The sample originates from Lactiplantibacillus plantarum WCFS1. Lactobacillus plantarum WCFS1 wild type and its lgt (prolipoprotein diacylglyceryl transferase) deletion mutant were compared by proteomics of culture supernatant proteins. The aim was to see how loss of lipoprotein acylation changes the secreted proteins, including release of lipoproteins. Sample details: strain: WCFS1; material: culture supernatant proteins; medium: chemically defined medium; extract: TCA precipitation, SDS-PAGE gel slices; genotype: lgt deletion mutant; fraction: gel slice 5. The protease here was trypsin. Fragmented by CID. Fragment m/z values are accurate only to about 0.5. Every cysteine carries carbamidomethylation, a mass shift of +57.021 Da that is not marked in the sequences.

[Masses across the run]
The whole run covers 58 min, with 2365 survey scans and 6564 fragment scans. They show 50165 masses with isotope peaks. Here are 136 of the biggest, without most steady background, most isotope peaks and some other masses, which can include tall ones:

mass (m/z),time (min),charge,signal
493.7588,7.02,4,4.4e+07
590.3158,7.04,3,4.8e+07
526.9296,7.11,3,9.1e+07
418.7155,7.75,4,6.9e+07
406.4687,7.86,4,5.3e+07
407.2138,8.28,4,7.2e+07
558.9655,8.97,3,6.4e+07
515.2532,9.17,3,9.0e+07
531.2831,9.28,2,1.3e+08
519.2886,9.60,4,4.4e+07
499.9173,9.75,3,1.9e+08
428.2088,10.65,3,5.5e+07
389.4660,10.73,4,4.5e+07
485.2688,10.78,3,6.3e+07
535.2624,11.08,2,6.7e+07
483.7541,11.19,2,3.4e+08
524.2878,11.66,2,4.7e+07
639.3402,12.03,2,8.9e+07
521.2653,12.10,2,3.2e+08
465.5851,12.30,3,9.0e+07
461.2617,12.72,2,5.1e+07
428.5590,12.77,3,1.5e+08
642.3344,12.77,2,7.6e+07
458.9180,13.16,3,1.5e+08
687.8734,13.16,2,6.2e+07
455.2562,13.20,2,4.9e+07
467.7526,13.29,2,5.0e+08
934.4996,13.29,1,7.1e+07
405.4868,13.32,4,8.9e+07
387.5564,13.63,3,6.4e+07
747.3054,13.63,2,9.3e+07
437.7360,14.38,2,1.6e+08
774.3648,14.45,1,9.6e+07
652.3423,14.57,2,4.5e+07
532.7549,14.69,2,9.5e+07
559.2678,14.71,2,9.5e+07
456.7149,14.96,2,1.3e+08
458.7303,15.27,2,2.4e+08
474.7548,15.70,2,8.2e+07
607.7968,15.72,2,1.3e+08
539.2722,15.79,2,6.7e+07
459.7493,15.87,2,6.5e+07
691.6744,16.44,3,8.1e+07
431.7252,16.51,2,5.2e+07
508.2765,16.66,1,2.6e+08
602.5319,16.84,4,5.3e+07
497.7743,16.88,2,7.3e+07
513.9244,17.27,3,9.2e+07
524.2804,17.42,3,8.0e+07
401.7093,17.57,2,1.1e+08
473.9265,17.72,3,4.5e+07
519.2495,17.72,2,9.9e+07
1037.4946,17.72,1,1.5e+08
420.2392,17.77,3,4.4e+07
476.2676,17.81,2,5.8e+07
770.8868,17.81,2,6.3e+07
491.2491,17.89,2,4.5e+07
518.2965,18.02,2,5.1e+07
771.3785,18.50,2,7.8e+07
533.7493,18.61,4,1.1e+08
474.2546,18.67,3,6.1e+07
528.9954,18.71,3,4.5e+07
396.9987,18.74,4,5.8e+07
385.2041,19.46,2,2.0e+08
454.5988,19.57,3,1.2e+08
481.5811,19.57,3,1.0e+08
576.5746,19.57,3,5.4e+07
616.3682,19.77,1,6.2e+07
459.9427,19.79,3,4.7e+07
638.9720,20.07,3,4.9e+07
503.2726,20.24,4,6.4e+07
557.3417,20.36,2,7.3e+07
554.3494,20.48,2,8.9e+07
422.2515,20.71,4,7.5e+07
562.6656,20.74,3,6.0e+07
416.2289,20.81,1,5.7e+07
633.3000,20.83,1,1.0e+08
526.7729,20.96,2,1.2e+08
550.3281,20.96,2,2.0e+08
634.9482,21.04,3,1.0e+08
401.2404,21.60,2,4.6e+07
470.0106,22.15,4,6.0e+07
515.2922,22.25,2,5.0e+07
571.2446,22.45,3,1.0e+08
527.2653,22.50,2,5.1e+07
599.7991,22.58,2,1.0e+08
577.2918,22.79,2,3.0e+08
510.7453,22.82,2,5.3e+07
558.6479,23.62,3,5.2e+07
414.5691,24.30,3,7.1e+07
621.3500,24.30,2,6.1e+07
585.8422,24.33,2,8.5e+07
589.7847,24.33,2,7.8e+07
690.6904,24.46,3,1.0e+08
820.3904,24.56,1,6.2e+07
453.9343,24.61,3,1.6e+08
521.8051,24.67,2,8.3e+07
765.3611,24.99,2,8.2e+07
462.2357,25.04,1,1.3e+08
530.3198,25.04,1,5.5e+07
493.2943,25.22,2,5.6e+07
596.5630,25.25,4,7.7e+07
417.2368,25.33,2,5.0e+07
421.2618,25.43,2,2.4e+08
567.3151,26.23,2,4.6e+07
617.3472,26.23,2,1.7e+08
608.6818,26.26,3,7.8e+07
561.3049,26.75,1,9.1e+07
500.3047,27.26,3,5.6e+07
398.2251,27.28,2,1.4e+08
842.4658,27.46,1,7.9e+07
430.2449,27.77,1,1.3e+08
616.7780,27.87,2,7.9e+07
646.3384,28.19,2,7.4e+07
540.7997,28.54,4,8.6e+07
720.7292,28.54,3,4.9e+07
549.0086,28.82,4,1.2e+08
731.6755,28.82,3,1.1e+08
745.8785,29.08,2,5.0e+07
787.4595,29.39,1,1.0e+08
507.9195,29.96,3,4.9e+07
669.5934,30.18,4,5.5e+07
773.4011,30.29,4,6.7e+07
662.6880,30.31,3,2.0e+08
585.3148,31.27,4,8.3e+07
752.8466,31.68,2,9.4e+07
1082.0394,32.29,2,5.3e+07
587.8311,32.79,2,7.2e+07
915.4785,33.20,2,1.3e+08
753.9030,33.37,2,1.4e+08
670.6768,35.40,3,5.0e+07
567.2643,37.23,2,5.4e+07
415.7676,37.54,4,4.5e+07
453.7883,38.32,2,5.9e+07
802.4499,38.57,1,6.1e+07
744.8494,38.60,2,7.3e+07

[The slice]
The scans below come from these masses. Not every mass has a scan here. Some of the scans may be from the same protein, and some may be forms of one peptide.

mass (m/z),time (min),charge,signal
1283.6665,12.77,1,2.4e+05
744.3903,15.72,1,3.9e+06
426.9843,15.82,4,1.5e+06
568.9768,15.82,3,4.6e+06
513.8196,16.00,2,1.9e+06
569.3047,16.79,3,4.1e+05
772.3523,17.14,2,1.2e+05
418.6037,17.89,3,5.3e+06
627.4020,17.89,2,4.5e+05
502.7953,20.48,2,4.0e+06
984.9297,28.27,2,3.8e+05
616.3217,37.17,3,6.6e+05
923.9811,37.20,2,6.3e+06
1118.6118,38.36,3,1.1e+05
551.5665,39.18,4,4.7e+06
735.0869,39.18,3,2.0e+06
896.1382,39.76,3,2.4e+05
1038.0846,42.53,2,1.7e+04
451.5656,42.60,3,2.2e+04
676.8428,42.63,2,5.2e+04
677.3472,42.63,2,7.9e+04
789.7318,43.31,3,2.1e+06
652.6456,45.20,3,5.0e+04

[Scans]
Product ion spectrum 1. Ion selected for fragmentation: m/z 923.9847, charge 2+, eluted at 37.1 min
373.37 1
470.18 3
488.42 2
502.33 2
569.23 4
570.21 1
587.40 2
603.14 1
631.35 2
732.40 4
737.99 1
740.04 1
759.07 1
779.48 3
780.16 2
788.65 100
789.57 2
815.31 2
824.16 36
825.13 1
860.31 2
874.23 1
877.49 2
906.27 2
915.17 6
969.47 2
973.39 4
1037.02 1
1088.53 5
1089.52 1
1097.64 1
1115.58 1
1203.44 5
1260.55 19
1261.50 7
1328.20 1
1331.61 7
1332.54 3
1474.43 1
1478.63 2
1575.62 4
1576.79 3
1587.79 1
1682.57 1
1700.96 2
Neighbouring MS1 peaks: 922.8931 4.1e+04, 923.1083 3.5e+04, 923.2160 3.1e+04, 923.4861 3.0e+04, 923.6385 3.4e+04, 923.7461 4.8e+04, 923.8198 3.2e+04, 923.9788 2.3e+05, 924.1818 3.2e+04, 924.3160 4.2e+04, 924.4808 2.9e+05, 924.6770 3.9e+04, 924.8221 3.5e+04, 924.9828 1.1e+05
Peak identities:
502.33: y4
631.35: y5 +E
732.40: y6 +T
860.31: y7 +Q
973.39: y8 +L
1088.53: y9 +D
1203.44: y10 +D
1260.55: y11 +G
1331.61: y12 +A
1575.62: y14 +PF
788.65: y14^2+
824.16: y15^2+ +A
779.48: y14-18^2+
569.23: b6-18
915.17: precursor-18^2+
570.21: b6-18 isotope
1089.52: y9 isotope
1261.50: y11 isotope
1332.54: y12 isotope
1576.79: y14 isotope
Best candidate: VTAPFAGDDLQTEELLK
P(correct): 0.99
Source protein: Iron chelatin ABC transporter, substrate binding protein (fecB, F9UNL3)

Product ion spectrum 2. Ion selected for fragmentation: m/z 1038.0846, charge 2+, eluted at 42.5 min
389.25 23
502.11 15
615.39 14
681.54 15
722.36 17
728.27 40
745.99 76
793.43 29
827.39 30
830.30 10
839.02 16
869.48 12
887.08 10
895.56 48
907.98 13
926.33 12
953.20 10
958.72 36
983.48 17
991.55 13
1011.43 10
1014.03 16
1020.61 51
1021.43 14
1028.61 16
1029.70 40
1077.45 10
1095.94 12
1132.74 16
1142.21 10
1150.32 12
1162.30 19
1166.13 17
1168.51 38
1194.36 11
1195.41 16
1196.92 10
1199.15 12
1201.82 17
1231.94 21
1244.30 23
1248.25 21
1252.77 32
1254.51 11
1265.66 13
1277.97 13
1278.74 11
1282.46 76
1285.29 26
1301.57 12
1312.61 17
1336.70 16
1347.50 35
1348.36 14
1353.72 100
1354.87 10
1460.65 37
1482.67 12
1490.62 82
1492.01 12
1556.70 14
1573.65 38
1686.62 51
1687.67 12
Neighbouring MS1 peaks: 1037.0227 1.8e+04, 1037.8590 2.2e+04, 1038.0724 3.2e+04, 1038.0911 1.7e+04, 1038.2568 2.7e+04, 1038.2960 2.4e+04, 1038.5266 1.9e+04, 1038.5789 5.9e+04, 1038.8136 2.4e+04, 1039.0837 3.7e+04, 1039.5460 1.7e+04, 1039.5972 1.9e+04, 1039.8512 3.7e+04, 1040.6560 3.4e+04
Peak identities:
389.25: y4
502.11: y5 +L
615.39: y6 +L
728.27: y7 +L
827.39: y8 +V
926.33: y9 +V
1168.51: y11 +NQ
1282.46: y12 +N
1353.72: y13 +A
1490.62: y14 +H
745.99: y14^2+
839.02: y15^2+ +W
895.56: y16^2+ +L
722.36: b6
793.43: b7 +A
1248.25: b11
1347.50: b12 +V
1460.65: b13 +L
1573.65: b14 +L
1686.62: b15 +L
1556.70: b14-17
1029.70: precursor-17^2+
1348.36: b12 isotope
1354.87: y13 isotope
1687.67: b15 isotope
Best candidate: VADLWHANNQVVLLLGGQK
P(correct): 0.99
Source protein: Iron chelatin ABC transporter, substrate binding protein (fecB, F9UNL3)

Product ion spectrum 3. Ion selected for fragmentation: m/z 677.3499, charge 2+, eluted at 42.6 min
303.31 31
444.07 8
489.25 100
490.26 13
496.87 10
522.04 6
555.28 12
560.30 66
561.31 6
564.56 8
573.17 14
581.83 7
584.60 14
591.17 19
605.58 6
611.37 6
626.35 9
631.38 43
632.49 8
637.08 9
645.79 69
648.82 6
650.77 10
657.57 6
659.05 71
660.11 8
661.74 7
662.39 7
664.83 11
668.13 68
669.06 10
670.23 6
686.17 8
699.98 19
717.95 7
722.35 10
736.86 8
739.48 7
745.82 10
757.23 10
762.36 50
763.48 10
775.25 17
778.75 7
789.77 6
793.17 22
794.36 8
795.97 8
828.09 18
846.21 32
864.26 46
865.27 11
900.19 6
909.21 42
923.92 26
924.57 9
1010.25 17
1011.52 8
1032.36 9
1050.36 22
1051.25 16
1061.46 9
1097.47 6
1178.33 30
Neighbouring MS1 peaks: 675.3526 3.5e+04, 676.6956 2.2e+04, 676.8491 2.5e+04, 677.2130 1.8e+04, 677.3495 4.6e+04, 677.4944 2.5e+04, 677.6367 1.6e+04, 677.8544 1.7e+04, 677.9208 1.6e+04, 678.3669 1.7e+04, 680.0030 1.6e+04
Peak identities:
303.31: y2 +QR
489.25: y3 +W
560.30: y4 +A
631.38: y5 +A
762.36: y6 +M
909.21: y7 +F
1010.25: y8 +T
1097.47: y9 +S
605.58: y10^2+ +L
444.07: b5
591.17: b6 +F
722.35: b7 +M
793.17: b8 +A
864.26: b9 +A
1050.36: b10 +W
1178.33: b11 +Q
573.17: b6-18
775.25: b8-18
846.21: b9-18
1032.36: b10-18
668.13: precursor-18^2+
490.26: y3 isotope
561.31: y4 isotope
632.49: y5 isotope
763.48: y6 isotope
794.36: b8 isotope
865.27: b9 isotope
1051.25: b10 isotope
Best candidate: AALSTFMAAWQR isolated at M+1
P(correct): 0.99
Source protein: Extracellular lipoprotein (lp_0932, F9UMD1)

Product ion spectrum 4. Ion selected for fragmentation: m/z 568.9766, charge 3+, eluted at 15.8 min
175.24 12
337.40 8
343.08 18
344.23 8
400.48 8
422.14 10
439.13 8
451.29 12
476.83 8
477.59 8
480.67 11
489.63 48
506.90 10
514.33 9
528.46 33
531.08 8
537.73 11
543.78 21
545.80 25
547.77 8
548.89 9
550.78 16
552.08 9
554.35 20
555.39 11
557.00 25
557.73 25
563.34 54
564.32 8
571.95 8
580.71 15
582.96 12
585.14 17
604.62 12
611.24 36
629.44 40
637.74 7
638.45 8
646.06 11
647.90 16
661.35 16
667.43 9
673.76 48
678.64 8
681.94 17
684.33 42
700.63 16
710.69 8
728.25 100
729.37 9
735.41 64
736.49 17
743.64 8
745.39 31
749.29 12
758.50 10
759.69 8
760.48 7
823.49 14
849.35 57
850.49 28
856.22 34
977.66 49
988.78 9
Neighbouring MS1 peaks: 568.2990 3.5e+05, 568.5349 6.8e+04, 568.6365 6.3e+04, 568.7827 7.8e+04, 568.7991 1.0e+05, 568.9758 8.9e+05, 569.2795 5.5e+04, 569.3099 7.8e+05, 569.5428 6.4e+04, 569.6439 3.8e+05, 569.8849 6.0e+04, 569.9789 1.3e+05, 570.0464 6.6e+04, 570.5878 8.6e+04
Peak identities:
175.24: y1 +R
451.29: y3 +LY
735.41: y6 +GNI
849.35: y7 +N
977.66: y8 +K
489.63: y8^2+
681.94: y12^2+
343.08: b3 +RAD
629.44: b6 +GQT
728.25: b7 +V
856.22: b8 +K
514.33: b10^2+ +NG
684.33: b13^2+ +NIL
661.35: y5-17
611.24: b6-18
476.83: b9-18^2+
563.34: precursor-18^3+
729.37: b7 isotope
736.49: y6 isotope
850.49: y7 isotope
Best candidate: RADGQTVKNGNILYR
P(correct): 0.99
Source protein: Large ribosomal subunit protein bL27 (rpmA, Q88WN3)

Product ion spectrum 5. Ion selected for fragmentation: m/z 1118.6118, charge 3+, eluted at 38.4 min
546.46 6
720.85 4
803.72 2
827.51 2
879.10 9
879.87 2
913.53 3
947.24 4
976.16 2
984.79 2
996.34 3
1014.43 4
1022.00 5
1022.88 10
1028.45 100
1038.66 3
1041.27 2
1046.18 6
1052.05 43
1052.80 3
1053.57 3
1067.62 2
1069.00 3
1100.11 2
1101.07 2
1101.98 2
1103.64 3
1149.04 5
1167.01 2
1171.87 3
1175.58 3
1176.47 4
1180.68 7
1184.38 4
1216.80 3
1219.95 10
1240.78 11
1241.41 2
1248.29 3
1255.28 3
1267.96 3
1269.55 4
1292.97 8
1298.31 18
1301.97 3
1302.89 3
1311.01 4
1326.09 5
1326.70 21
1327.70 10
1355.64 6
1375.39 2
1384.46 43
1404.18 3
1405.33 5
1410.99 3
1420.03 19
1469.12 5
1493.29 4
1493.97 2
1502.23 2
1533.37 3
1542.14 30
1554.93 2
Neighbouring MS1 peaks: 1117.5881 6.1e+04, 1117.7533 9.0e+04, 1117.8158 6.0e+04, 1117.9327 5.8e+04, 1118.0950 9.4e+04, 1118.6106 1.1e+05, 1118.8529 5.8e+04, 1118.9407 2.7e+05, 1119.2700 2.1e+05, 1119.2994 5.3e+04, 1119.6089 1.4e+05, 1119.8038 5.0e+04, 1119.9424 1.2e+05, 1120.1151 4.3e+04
Peak identities:
546.46: y5
1326.70: y13
1184.38: y22^2+
1240.78: y23^2+ +L
1298.31: y24^2+ +D
1384.46: y26^2+ +GD
1420.03: y27^2+ +A
1493.29: y28^2+ +F
1542.14: y29^2+ +P
1028.45: y29^3+
1052.05: y30^3+ +A
1219.95: b23^2+
1554.93: b30^2+
1327.70: y13 isotope
Best candidate: VTAPFAGDDLQTEELLKAKPDVVIAADTAQVK
P(correct): 0.90
Source protein: Iron chelatin ABC transporter, substrate binding protein (fecB, F9UNL3)

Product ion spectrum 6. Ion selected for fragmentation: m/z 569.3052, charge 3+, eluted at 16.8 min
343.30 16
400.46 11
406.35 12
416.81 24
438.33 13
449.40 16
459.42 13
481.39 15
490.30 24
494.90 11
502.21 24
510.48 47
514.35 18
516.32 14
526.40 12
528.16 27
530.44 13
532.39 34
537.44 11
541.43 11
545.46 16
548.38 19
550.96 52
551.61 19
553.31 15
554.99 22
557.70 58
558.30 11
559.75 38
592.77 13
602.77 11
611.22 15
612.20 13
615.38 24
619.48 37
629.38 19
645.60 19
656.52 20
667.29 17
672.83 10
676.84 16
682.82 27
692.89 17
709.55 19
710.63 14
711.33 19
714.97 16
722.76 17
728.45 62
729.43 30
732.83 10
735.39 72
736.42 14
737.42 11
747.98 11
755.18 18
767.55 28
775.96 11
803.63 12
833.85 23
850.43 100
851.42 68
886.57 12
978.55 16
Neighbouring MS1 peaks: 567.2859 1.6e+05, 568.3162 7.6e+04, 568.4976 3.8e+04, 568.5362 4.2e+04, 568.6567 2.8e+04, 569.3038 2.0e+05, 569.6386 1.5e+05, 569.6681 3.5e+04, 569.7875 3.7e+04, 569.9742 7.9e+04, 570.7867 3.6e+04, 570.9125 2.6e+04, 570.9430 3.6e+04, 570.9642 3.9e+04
Against scan 4, this peptide measures about 0.99 Da heavier. Recurring here: that scan's b3, b6, b7 and y6.
Peak identities:
735.39: y6
850.43: y7 +N[+0.9840]
978.55: y8 +K
343.30: b3 +RAD
528.16: b5 +GQ
629.38: b6 +T
728.45: b7 +V
619.48: b12-18^2+
729.43: b7 isotope
736.42: y6 isotope
851.42: y7 isotope
Best candidate: RADGQTVKN[+0.9840]GNILYR
P(correct): 0.90
Source protein: Large ribosomal subunit protein bL27 (rpmA, Q88WN3)

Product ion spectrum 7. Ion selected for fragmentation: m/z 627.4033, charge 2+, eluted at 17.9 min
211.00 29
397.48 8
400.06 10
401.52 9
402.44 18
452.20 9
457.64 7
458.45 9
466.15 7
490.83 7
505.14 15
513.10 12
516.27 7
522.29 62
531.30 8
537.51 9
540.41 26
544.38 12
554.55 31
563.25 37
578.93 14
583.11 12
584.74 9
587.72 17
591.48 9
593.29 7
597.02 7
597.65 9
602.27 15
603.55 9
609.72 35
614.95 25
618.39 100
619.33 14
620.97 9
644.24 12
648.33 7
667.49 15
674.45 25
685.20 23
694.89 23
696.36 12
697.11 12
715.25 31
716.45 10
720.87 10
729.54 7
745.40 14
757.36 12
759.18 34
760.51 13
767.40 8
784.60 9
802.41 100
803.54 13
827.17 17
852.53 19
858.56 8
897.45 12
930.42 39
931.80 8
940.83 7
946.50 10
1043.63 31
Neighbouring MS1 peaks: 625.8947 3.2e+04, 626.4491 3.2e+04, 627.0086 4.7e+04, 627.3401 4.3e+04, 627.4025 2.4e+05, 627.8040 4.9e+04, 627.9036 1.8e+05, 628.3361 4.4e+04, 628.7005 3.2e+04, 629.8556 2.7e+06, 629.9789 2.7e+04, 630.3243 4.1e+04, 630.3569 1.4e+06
Peak identities:
531.30: y4
644.24: y5 +I
715.25: y6 +A
802.41: y7 +S
930.42: y8 +K
466.15: y8^2+
1043.63: y9 +I
578.93: y10^2+ +I
211.00: b2 +PI
452.20: b4 +IK
852.53: b8
554.55: b10^2+ +RV
593.29: b6-17
522.29: y9^2+ or b5-17
618.39: precursor-18^2+
803.54: y7 isotope
Best candidate: PIIKSAIERVK
P(correct): 0.99
Source protein: Small ribosomal subunit protein bS20 (rpsT, Q88VD4)

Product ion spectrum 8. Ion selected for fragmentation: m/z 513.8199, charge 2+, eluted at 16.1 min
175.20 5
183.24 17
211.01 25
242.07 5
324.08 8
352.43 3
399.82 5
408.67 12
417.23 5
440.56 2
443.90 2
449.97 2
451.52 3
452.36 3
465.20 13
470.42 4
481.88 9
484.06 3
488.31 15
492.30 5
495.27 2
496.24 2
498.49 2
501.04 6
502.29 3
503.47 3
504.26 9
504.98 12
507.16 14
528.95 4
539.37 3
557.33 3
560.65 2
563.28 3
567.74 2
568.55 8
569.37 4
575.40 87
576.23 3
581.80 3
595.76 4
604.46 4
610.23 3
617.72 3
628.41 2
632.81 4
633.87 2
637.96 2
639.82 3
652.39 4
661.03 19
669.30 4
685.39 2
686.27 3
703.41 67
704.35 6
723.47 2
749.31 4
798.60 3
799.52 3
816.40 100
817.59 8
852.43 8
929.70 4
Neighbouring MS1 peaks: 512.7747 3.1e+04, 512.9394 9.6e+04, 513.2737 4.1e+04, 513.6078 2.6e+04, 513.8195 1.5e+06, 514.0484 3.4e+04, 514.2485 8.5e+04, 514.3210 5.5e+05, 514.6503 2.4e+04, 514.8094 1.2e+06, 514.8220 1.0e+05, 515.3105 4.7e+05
Against scan 7, the neutral mass is about 227.17 Da lighter. The peaks in common include that scan's b2, b4 and b8. Moved by the same mass: that scan's y5 to 417.23 (y3 here), y6 to 488.31 (y4 here), y7 to 575.40 (y5 here), y8 to 703.41 (y6 here), y9 to 816.40 (y7 here).
Peak identities:
175.20: y1 +R
417.23: y3 +IE
488.31: y4 +A
575.40: y5 +S
703.41: y6 +K
816.40: y7 +I
408.67: y7^2+
929.70: y8 +I
465.20: y8^2+
211.01: b2 +PI
324.08: b3 +I
452.36: b4 +K
539.37: b5 +S
723.47: b7 +AI
852.43: b8 +E
557.33: y5-18
685.39: y6-18
183.24: a2
504.98: precursor-18^2+
576.23: y5 isotope
704.35: y6 isotope
817.59: y7 isotope
Best candidate: PIIKSAIER
P(correct): 0.99
Source protein: Small ribosomal subunit protein bS20 (rpsT, Q88VD4)

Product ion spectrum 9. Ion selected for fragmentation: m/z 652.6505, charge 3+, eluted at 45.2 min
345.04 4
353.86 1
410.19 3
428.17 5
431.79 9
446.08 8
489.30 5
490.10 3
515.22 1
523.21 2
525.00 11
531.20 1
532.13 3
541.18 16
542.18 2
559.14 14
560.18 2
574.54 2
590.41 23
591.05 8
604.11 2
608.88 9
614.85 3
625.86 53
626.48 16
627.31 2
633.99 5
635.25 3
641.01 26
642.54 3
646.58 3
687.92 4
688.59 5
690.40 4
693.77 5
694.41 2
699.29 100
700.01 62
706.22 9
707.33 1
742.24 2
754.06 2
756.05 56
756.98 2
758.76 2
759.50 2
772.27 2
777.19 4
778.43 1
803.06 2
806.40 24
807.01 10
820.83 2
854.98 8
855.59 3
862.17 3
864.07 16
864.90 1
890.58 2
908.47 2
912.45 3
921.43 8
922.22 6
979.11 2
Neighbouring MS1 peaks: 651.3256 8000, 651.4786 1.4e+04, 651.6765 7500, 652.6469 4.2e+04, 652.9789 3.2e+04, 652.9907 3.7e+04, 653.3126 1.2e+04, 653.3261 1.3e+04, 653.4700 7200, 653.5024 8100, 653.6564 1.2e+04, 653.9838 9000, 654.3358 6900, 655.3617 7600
Peak identities:
431.79: y7^2+
525.00: y9^2+ +AD
590.41: y10^2+ +M
699.29: y12^2+ +FA
756.05: y13^2+ +L
806.40: y14^2+ +T
864.07: y15^2+ +D
921.43: y16^2+ +D
345.04: b4
446.08: b5 +T
559.14: b6 +L
777.19: b8 +FA
908.47: b9 +M
541.18: b6-18
625.86: y11^2+ or b13^2+
706.22: b7 or y5
542.18: b6-18 isotope
560.18: b6 isotope
Best candidate: GGDDTLFAMADGVVRFER
P(correct): 0.99
Source protein: Large ribosomal subunit protein bL27 (rpmA, Q88WN3)

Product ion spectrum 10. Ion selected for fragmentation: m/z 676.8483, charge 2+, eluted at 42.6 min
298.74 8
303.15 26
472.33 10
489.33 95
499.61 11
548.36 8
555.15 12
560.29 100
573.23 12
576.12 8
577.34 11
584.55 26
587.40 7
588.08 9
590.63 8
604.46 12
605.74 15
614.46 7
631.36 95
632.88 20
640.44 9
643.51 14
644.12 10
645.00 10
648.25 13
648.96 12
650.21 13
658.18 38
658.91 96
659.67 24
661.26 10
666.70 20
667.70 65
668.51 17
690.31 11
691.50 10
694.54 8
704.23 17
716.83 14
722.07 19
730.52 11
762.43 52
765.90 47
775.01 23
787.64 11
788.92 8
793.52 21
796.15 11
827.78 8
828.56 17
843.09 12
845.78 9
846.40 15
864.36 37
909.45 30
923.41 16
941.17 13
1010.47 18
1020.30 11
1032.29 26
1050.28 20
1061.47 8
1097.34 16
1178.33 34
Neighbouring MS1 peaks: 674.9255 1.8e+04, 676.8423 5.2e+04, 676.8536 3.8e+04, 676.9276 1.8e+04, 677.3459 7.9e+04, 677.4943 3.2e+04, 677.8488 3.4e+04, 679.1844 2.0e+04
Peak identities:
303.15: y2 +QR
489.33: y3 +W
560.29: y4 +A
631.36: y5 +A
762.43: y6 +M
909.45: y7 +F
1010.47: y8 +T
1097.34: y9 +S
793.52: b8
864.36: b9 +A
1178.33: b11 +WQ
614.46: y5-17
573.23: b6-18
704.23: b7-18
846.40: b9-18
694.54: a7
667.70: precursor-18^2+
Best candidate: AALSTFMAAWQR
P(correct): 0.99
Source protein: Extracellular lipoprotein (lp_0932, F9UMD1)

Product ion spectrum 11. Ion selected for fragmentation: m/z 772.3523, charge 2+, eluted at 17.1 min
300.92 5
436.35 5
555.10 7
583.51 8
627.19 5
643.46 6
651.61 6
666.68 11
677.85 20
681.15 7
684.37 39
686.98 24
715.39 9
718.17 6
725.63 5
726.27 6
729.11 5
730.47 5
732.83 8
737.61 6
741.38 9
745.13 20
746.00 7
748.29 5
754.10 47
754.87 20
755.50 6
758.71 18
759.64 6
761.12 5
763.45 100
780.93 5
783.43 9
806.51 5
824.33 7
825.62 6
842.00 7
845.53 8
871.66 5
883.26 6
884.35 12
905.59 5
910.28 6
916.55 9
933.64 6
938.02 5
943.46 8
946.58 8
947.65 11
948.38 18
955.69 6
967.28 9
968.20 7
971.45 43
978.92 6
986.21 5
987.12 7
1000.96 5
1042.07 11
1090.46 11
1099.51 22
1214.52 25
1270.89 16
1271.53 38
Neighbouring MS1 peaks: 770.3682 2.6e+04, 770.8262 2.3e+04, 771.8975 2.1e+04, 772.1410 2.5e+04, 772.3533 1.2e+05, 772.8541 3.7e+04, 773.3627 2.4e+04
Peak identities:
684.37: y6
783.43: y7 +V
884.35: y8 +T
971.45: y9 +S
1099.51: y11 +GA
1214.52: y12 +N[+0.9840]
1271.53: y13 +G
686.98: y14^2+ +T
715.39: y15^2+ +G
677.85: y14-18^2+
555.10: b7-18
943.46: b11-18
1090.46: b12-18
763.45: precursor-18^2+
Best candidate: NGTGN[+0.9840]GASTVTFSDSK
P(correct): 0.98
Source protein: Cell surface protein, CscB family (lp_3116, F9USM9)

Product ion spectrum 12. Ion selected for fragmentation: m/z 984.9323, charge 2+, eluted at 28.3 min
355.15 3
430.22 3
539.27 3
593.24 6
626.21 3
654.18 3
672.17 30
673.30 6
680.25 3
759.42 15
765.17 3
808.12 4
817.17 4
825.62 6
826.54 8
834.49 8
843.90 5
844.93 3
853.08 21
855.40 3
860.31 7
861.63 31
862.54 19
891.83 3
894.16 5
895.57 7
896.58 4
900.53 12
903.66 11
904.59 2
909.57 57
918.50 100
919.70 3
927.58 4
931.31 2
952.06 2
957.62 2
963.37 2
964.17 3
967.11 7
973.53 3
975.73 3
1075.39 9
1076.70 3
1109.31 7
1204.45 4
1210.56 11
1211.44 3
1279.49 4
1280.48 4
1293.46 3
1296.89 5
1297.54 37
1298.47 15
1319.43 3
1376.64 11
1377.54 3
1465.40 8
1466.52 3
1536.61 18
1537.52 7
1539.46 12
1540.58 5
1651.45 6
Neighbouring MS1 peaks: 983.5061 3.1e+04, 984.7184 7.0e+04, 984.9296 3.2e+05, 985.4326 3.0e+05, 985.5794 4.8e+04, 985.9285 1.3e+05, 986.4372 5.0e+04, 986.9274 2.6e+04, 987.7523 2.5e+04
Peak identities:
672.17: y7
759.42: y8 +S
860.31: y9 +T
1075.39: y11 +SK
1204.45: y12 +E
1319.43: y13 +D
1376.64: y14 +G
1539.46: y15 +Y
834.49: y16^2+ +Q
927.58: y17^2+ +W
430.22: b3 +DWQ
593.24: b4 +Y
765.17: b6 +GD
894.16: b7 +E
1109.31: b9 +SK
1210.56: b10 +T
1297.54: b11 +S
1465.40: b13 +PA
1536.61: b14 +A
1651.45: b15 +D
826.54: b15^2+
861.63: b16^2+ +A
654.18: y7-18
963.37: b8-18
964.17: b8-17
1279.49: b11-18
909.57: b17-18^2+
918.50: b17^2+ or y17-18^2+
673.30: y7 isotope
1211.44: b10 isotope
1298.47: b11 isotope
1466.52: b13 isotope
1537.52: b14 isotope
1540.58: y15 isotope
Best candidate: DWQYGDESKTSPAADALD
P(correct): 0.99
Source protein: Extracellular lipoprotein (lp_0932, F9UMD1)

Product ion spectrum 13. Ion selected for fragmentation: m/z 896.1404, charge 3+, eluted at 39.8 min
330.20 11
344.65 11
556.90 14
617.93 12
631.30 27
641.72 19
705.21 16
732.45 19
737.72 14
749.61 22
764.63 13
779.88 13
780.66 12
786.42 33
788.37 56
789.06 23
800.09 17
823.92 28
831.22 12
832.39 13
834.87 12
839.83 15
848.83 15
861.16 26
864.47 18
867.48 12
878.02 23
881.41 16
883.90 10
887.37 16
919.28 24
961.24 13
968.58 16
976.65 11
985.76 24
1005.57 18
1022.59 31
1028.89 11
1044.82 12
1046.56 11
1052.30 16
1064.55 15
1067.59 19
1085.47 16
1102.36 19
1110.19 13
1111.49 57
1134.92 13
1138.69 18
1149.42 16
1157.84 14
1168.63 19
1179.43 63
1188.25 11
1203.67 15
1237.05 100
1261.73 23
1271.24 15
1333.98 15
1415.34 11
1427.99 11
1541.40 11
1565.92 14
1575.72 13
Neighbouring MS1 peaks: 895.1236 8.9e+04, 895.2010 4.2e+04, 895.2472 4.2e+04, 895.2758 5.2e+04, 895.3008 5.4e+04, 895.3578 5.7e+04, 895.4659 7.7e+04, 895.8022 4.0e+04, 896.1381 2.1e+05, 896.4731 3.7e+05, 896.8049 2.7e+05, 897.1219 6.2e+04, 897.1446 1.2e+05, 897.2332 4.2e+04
Against scan 1, this peptide measures about 839.44 Da heavier. Recurring here: that scan's y5, y6, y10, y14, y14^2+ and y15^2+.
Peak identities:
631.30: y5
732.45: y6 +T
1203.67: y10
1575.72: y14
788.37: y14^2+
823.92: y15^2+ +A
1102.36: y20^2+
1179.43: y22^2+ +PG
786.42: y22^3+
1237.05: y23^2+ +D
330.20: b3 +TID
1111.49: b11
800.09: b16^2+
1028.89: b20^2+
1157.84: b22^2+ +EE
1022.59: b10-18
1261.73: b24-18^2+
Best candidate: TIDPGISRVTAPFAGDDLQTEELLK
P(correct): 0.90
Source protein: Iron chelatin ABC transporter, substrate binding protein (fecB, F9UNL3)

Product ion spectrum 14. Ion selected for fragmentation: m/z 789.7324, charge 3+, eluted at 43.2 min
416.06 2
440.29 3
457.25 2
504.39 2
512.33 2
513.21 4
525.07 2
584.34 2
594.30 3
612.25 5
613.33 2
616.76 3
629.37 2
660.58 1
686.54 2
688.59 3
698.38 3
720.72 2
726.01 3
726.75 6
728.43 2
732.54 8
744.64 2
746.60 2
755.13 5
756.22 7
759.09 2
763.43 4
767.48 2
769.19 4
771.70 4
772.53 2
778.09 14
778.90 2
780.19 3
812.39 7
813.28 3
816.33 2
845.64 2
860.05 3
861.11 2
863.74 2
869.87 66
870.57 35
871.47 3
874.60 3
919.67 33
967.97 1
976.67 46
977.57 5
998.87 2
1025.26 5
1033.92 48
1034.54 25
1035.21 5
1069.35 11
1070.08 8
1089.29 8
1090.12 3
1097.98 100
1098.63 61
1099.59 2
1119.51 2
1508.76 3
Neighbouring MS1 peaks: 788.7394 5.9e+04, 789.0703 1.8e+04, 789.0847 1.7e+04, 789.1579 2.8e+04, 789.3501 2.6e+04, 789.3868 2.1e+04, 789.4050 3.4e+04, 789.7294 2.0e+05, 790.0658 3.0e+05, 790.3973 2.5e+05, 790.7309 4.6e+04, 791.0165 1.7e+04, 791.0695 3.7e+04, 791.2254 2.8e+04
Peak identities:
504.39: y5
1119.51: y12
698.38: y14^2+ +YL
1508.76: y15 +L
755.13: y15^2+
812.39: y16^2+ +D
869.87: y17^2+ +D
919.67: y18^2+ +V
976.67: y19^2+ +N
1033.92: y20^2+ +D
1069.35: y21^2+ +A
1097.98: y22^2+ +G
416.06: b5
513.21: b6-17
612.25: b7-17
Best candidate: TAGADNVDDLYLAATSAVDKAASK
P(correct): 0.99
Source protein: Small ribosomal subunit protein bS20 (rpsT, Q88VD4)

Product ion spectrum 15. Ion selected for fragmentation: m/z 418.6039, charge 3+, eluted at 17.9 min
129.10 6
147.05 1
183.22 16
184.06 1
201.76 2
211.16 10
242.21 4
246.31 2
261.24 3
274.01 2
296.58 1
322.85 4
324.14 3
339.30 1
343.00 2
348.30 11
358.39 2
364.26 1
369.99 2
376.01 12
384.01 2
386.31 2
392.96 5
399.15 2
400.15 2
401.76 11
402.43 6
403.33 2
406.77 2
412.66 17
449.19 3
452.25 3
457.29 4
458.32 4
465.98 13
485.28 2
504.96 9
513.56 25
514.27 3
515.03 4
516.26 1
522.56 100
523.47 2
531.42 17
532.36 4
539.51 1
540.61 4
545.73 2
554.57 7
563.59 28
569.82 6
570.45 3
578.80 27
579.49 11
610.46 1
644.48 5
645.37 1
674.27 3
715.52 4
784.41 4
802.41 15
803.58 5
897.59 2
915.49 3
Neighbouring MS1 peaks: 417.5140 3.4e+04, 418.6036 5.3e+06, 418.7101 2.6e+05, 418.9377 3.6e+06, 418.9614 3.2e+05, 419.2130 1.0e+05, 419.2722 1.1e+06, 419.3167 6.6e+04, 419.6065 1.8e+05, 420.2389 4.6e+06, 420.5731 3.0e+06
Same neutral mass as scan 7, in a different charge state and at about the same time. Recurring here: that scan's b4, b10^2+, y4, y5, y6, y7, y8^2+ and y10^2+.
Peak identities:
402.43: y3 +RVK
531.42: y4 +E
644.48: y5 +I
322.85: y5^2+
715.52: y6 +A
358.39: y6^2+
802.41: y7 +S
401.76: y7^2+
465.98: y8^2+ +K
522.56: y9^2+ +I
578.80: y10^2+ +I
211.16: b2 +PI
324.14: b3 +I
452.25: b4 +K
610.46: b6 +SA
504.96: b9^2+ +IER
554.57: b10^2+ +V
513.56: y9-18^2+
183.22: a2
412.66: precursor-18^3+
403.33: y3 isotope
532.36: y4 isotope
645.37: y5 isotope
803.58: y7 isotope
Best candidate: PIIKSAIERVK
P(correct): 0.99
Source protein: Small ribosomal subunit protein bS20 (rpsT, Q88VD4)

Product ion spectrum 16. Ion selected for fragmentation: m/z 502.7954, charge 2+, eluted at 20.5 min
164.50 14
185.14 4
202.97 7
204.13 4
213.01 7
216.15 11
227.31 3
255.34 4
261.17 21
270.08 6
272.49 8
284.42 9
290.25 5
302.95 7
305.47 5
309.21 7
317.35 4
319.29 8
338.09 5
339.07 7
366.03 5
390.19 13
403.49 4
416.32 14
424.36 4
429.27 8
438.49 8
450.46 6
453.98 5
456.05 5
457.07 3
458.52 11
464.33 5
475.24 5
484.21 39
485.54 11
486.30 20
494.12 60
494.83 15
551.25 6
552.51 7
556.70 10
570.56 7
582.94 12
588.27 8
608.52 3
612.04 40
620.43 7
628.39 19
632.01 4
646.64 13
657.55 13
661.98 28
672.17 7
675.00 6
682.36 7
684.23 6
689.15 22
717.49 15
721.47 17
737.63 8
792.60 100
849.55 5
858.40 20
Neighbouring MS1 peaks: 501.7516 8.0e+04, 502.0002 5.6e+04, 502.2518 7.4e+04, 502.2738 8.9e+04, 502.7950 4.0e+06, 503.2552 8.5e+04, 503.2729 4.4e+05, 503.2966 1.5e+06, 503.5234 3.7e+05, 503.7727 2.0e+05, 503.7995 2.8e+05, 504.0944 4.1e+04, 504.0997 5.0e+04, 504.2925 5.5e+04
Peak identities:
620.43: y5
721.47: y6 +T
792.60: y7 +A
284.42: b3 +LVA
486.30: b5 +TT
858.40: b8 +QMI
185.14: a2
717.49: a7
494.12: precursor-18^2+
Best candidate: LVATTQMIK
P(correct): 0.40
Source protein: Iron chelatin ABC transporter, substrate binding protein (fecB, F9UNL3), if the peptide is right

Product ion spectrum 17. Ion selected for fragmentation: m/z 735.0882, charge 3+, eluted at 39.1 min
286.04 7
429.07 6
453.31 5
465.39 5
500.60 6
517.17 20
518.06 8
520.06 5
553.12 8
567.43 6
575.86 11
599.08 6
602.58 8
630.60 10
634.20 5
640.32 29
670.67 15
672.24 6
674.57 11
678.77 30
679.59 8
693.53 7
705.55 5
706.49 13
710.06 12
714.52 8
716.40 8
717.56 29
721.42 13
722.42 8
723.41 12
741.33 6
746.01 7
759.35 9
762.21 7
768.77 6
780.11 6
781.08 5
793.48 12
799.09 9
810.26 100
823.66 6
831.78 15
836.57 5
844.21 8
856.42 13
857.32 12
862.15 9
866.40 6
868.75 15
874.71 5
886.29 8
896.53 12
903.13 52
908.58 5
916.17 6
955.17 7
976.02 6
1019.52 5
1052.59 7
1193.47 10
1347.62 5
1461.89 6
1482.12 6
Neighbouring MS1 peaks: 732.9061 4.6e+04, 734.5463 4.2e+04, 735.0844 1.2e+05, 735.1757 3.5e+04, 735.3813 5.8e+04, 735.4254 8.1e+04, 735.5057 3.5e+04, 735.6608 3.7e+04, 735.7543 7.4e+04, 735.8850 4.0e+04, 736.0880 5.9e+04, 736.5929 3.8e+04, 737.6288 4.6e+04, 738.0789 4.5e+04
Against scan 2, the neutral mass is about 128.09 Da heavier. Shared peaks include scan 2's b7 and b12. Shifted by that mass, divided by the ion's charge: scan 2's y4 to 517.17 (y5 here), y5 to 630.60 (y6 here), y7 to 856.42 (y8 here), y14^2+ to 810.26 (y15^2+ here), y15^2+ to 903.13 (y16^2+ here).
Peak identities:
517.17: y5
630.60: y6 +L
856.42: y8 +LL
741.33: y14^2+
810.26: y15^2+ +H
903.13: y16^2+ +W
602.58: y16^3+
678.77: y18^3+ +DL
1052.59: y19^2+ +A
286.04: b3 +VAD
793.48: b7
1347.62: b12
674.57: b12^2+
844.21: b15^2+ +LLL
640.32: y17^3+ or y12-17^2+
518.06: y5 isotope
Best candidate: VADLWHANNQVVLLLGGQKK
P(correct): 0.99
Source protein: Iron chelatin ABC transporter, substrate binding protein (fecB, F9UNL3)

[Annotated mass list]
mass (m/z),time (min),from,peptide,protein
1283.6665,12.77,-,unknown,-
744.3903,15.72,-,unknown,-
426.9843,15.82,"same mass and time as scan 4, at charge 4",RADGQTVKNGNILYR,rpmA
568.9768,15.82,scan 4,RADGQTVKNGNILYR,rpmA
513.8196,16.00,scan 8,PIIKSAIER,rpsT
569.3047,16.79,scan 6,RADGQTVKN[+0.9840]GNILYR,rpmA
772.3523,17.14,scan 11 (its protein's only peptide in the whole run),NGTGN[+0.9840]GASTVTFSDSK,"Cell surface protein, CscB family (F9USM9) (rests on one peptide)"
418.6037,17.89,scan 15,PIIKSAIERVK,rpsT
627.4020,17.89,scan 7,PIIKSAIERVK,rpsT
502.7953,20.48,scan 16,LVATTQMIK (only a guess),"fecB, if the peptide is right"
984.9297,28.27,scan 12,DWQYGDESKTSPAADALD,Extracellular lipoprotein (F9UMD1)
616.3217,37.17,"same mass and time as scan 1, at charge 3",VTAPFAGDDLQTEELLK,fecB
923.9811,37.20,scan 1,VTAPFAGDDLQTEELLK,fecB
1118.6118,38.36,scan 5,VTAPFAGDDLQTEELLKAKPDVVIAADTAQVK,fecB
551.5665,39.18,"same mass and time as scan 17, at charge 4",VADLWHANNQVVLLLGGQKK,fecB
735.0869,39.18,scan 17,VADLWHANNQVVLLLGGQKK,fecB
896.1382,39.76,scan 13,TIDPGISRVTAPFAGDDLQTEELLK,fecB
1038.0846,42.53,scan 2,VADLWHANNQVVLLLGGQK,fecB
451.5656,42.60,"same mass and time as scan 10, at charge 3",AALSTFMAAWQR,Extracellular lipoprotein (F9UMD1)
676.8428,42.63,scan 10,AALSTFMAAWQR,Extracellular lipoprotein (F9UMD1)
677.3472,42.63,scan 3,AALSTFMAAWQR isolated at M+1,Extracellular lipoprotein (F9UMD1)
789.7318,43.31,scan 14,TAGADNVDDLYLAATSAVDKAASK,rpsT
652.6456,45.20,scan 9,GGDDTLFAMADGVVRFER,rpmA

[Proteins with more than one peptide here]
- Scans 1, 2, 5, 13 and 17: 5 peptides of Iron chelatin ABC transporter, substrate binding protein (fecB, F9UNL3). These scans cover residues 61-80 and 96-135 of its 356 residues. Scan 16 may belong here too.
- Scans 3, 10 and 12: 2 peptides of Extracellular lipoprotein (lp_0932, F9UMD1). These scans cover residues 69-80 and 319-336 of its 336 residues.
- Scans 4, 6 and 9: 2 peptides of Large ribosomal subunit protein bL27 (rpmA, Q88WN3). These scans cover residues 32-46 and 61-78 of its 92 residues.
- Scans 7, 8, 14 and 15: 3 peptides of Small ribosomal subunit protein bS20 (rpsT, Q88VD4). These scans cover residues 2-12 and 40-63 of its 84 residues.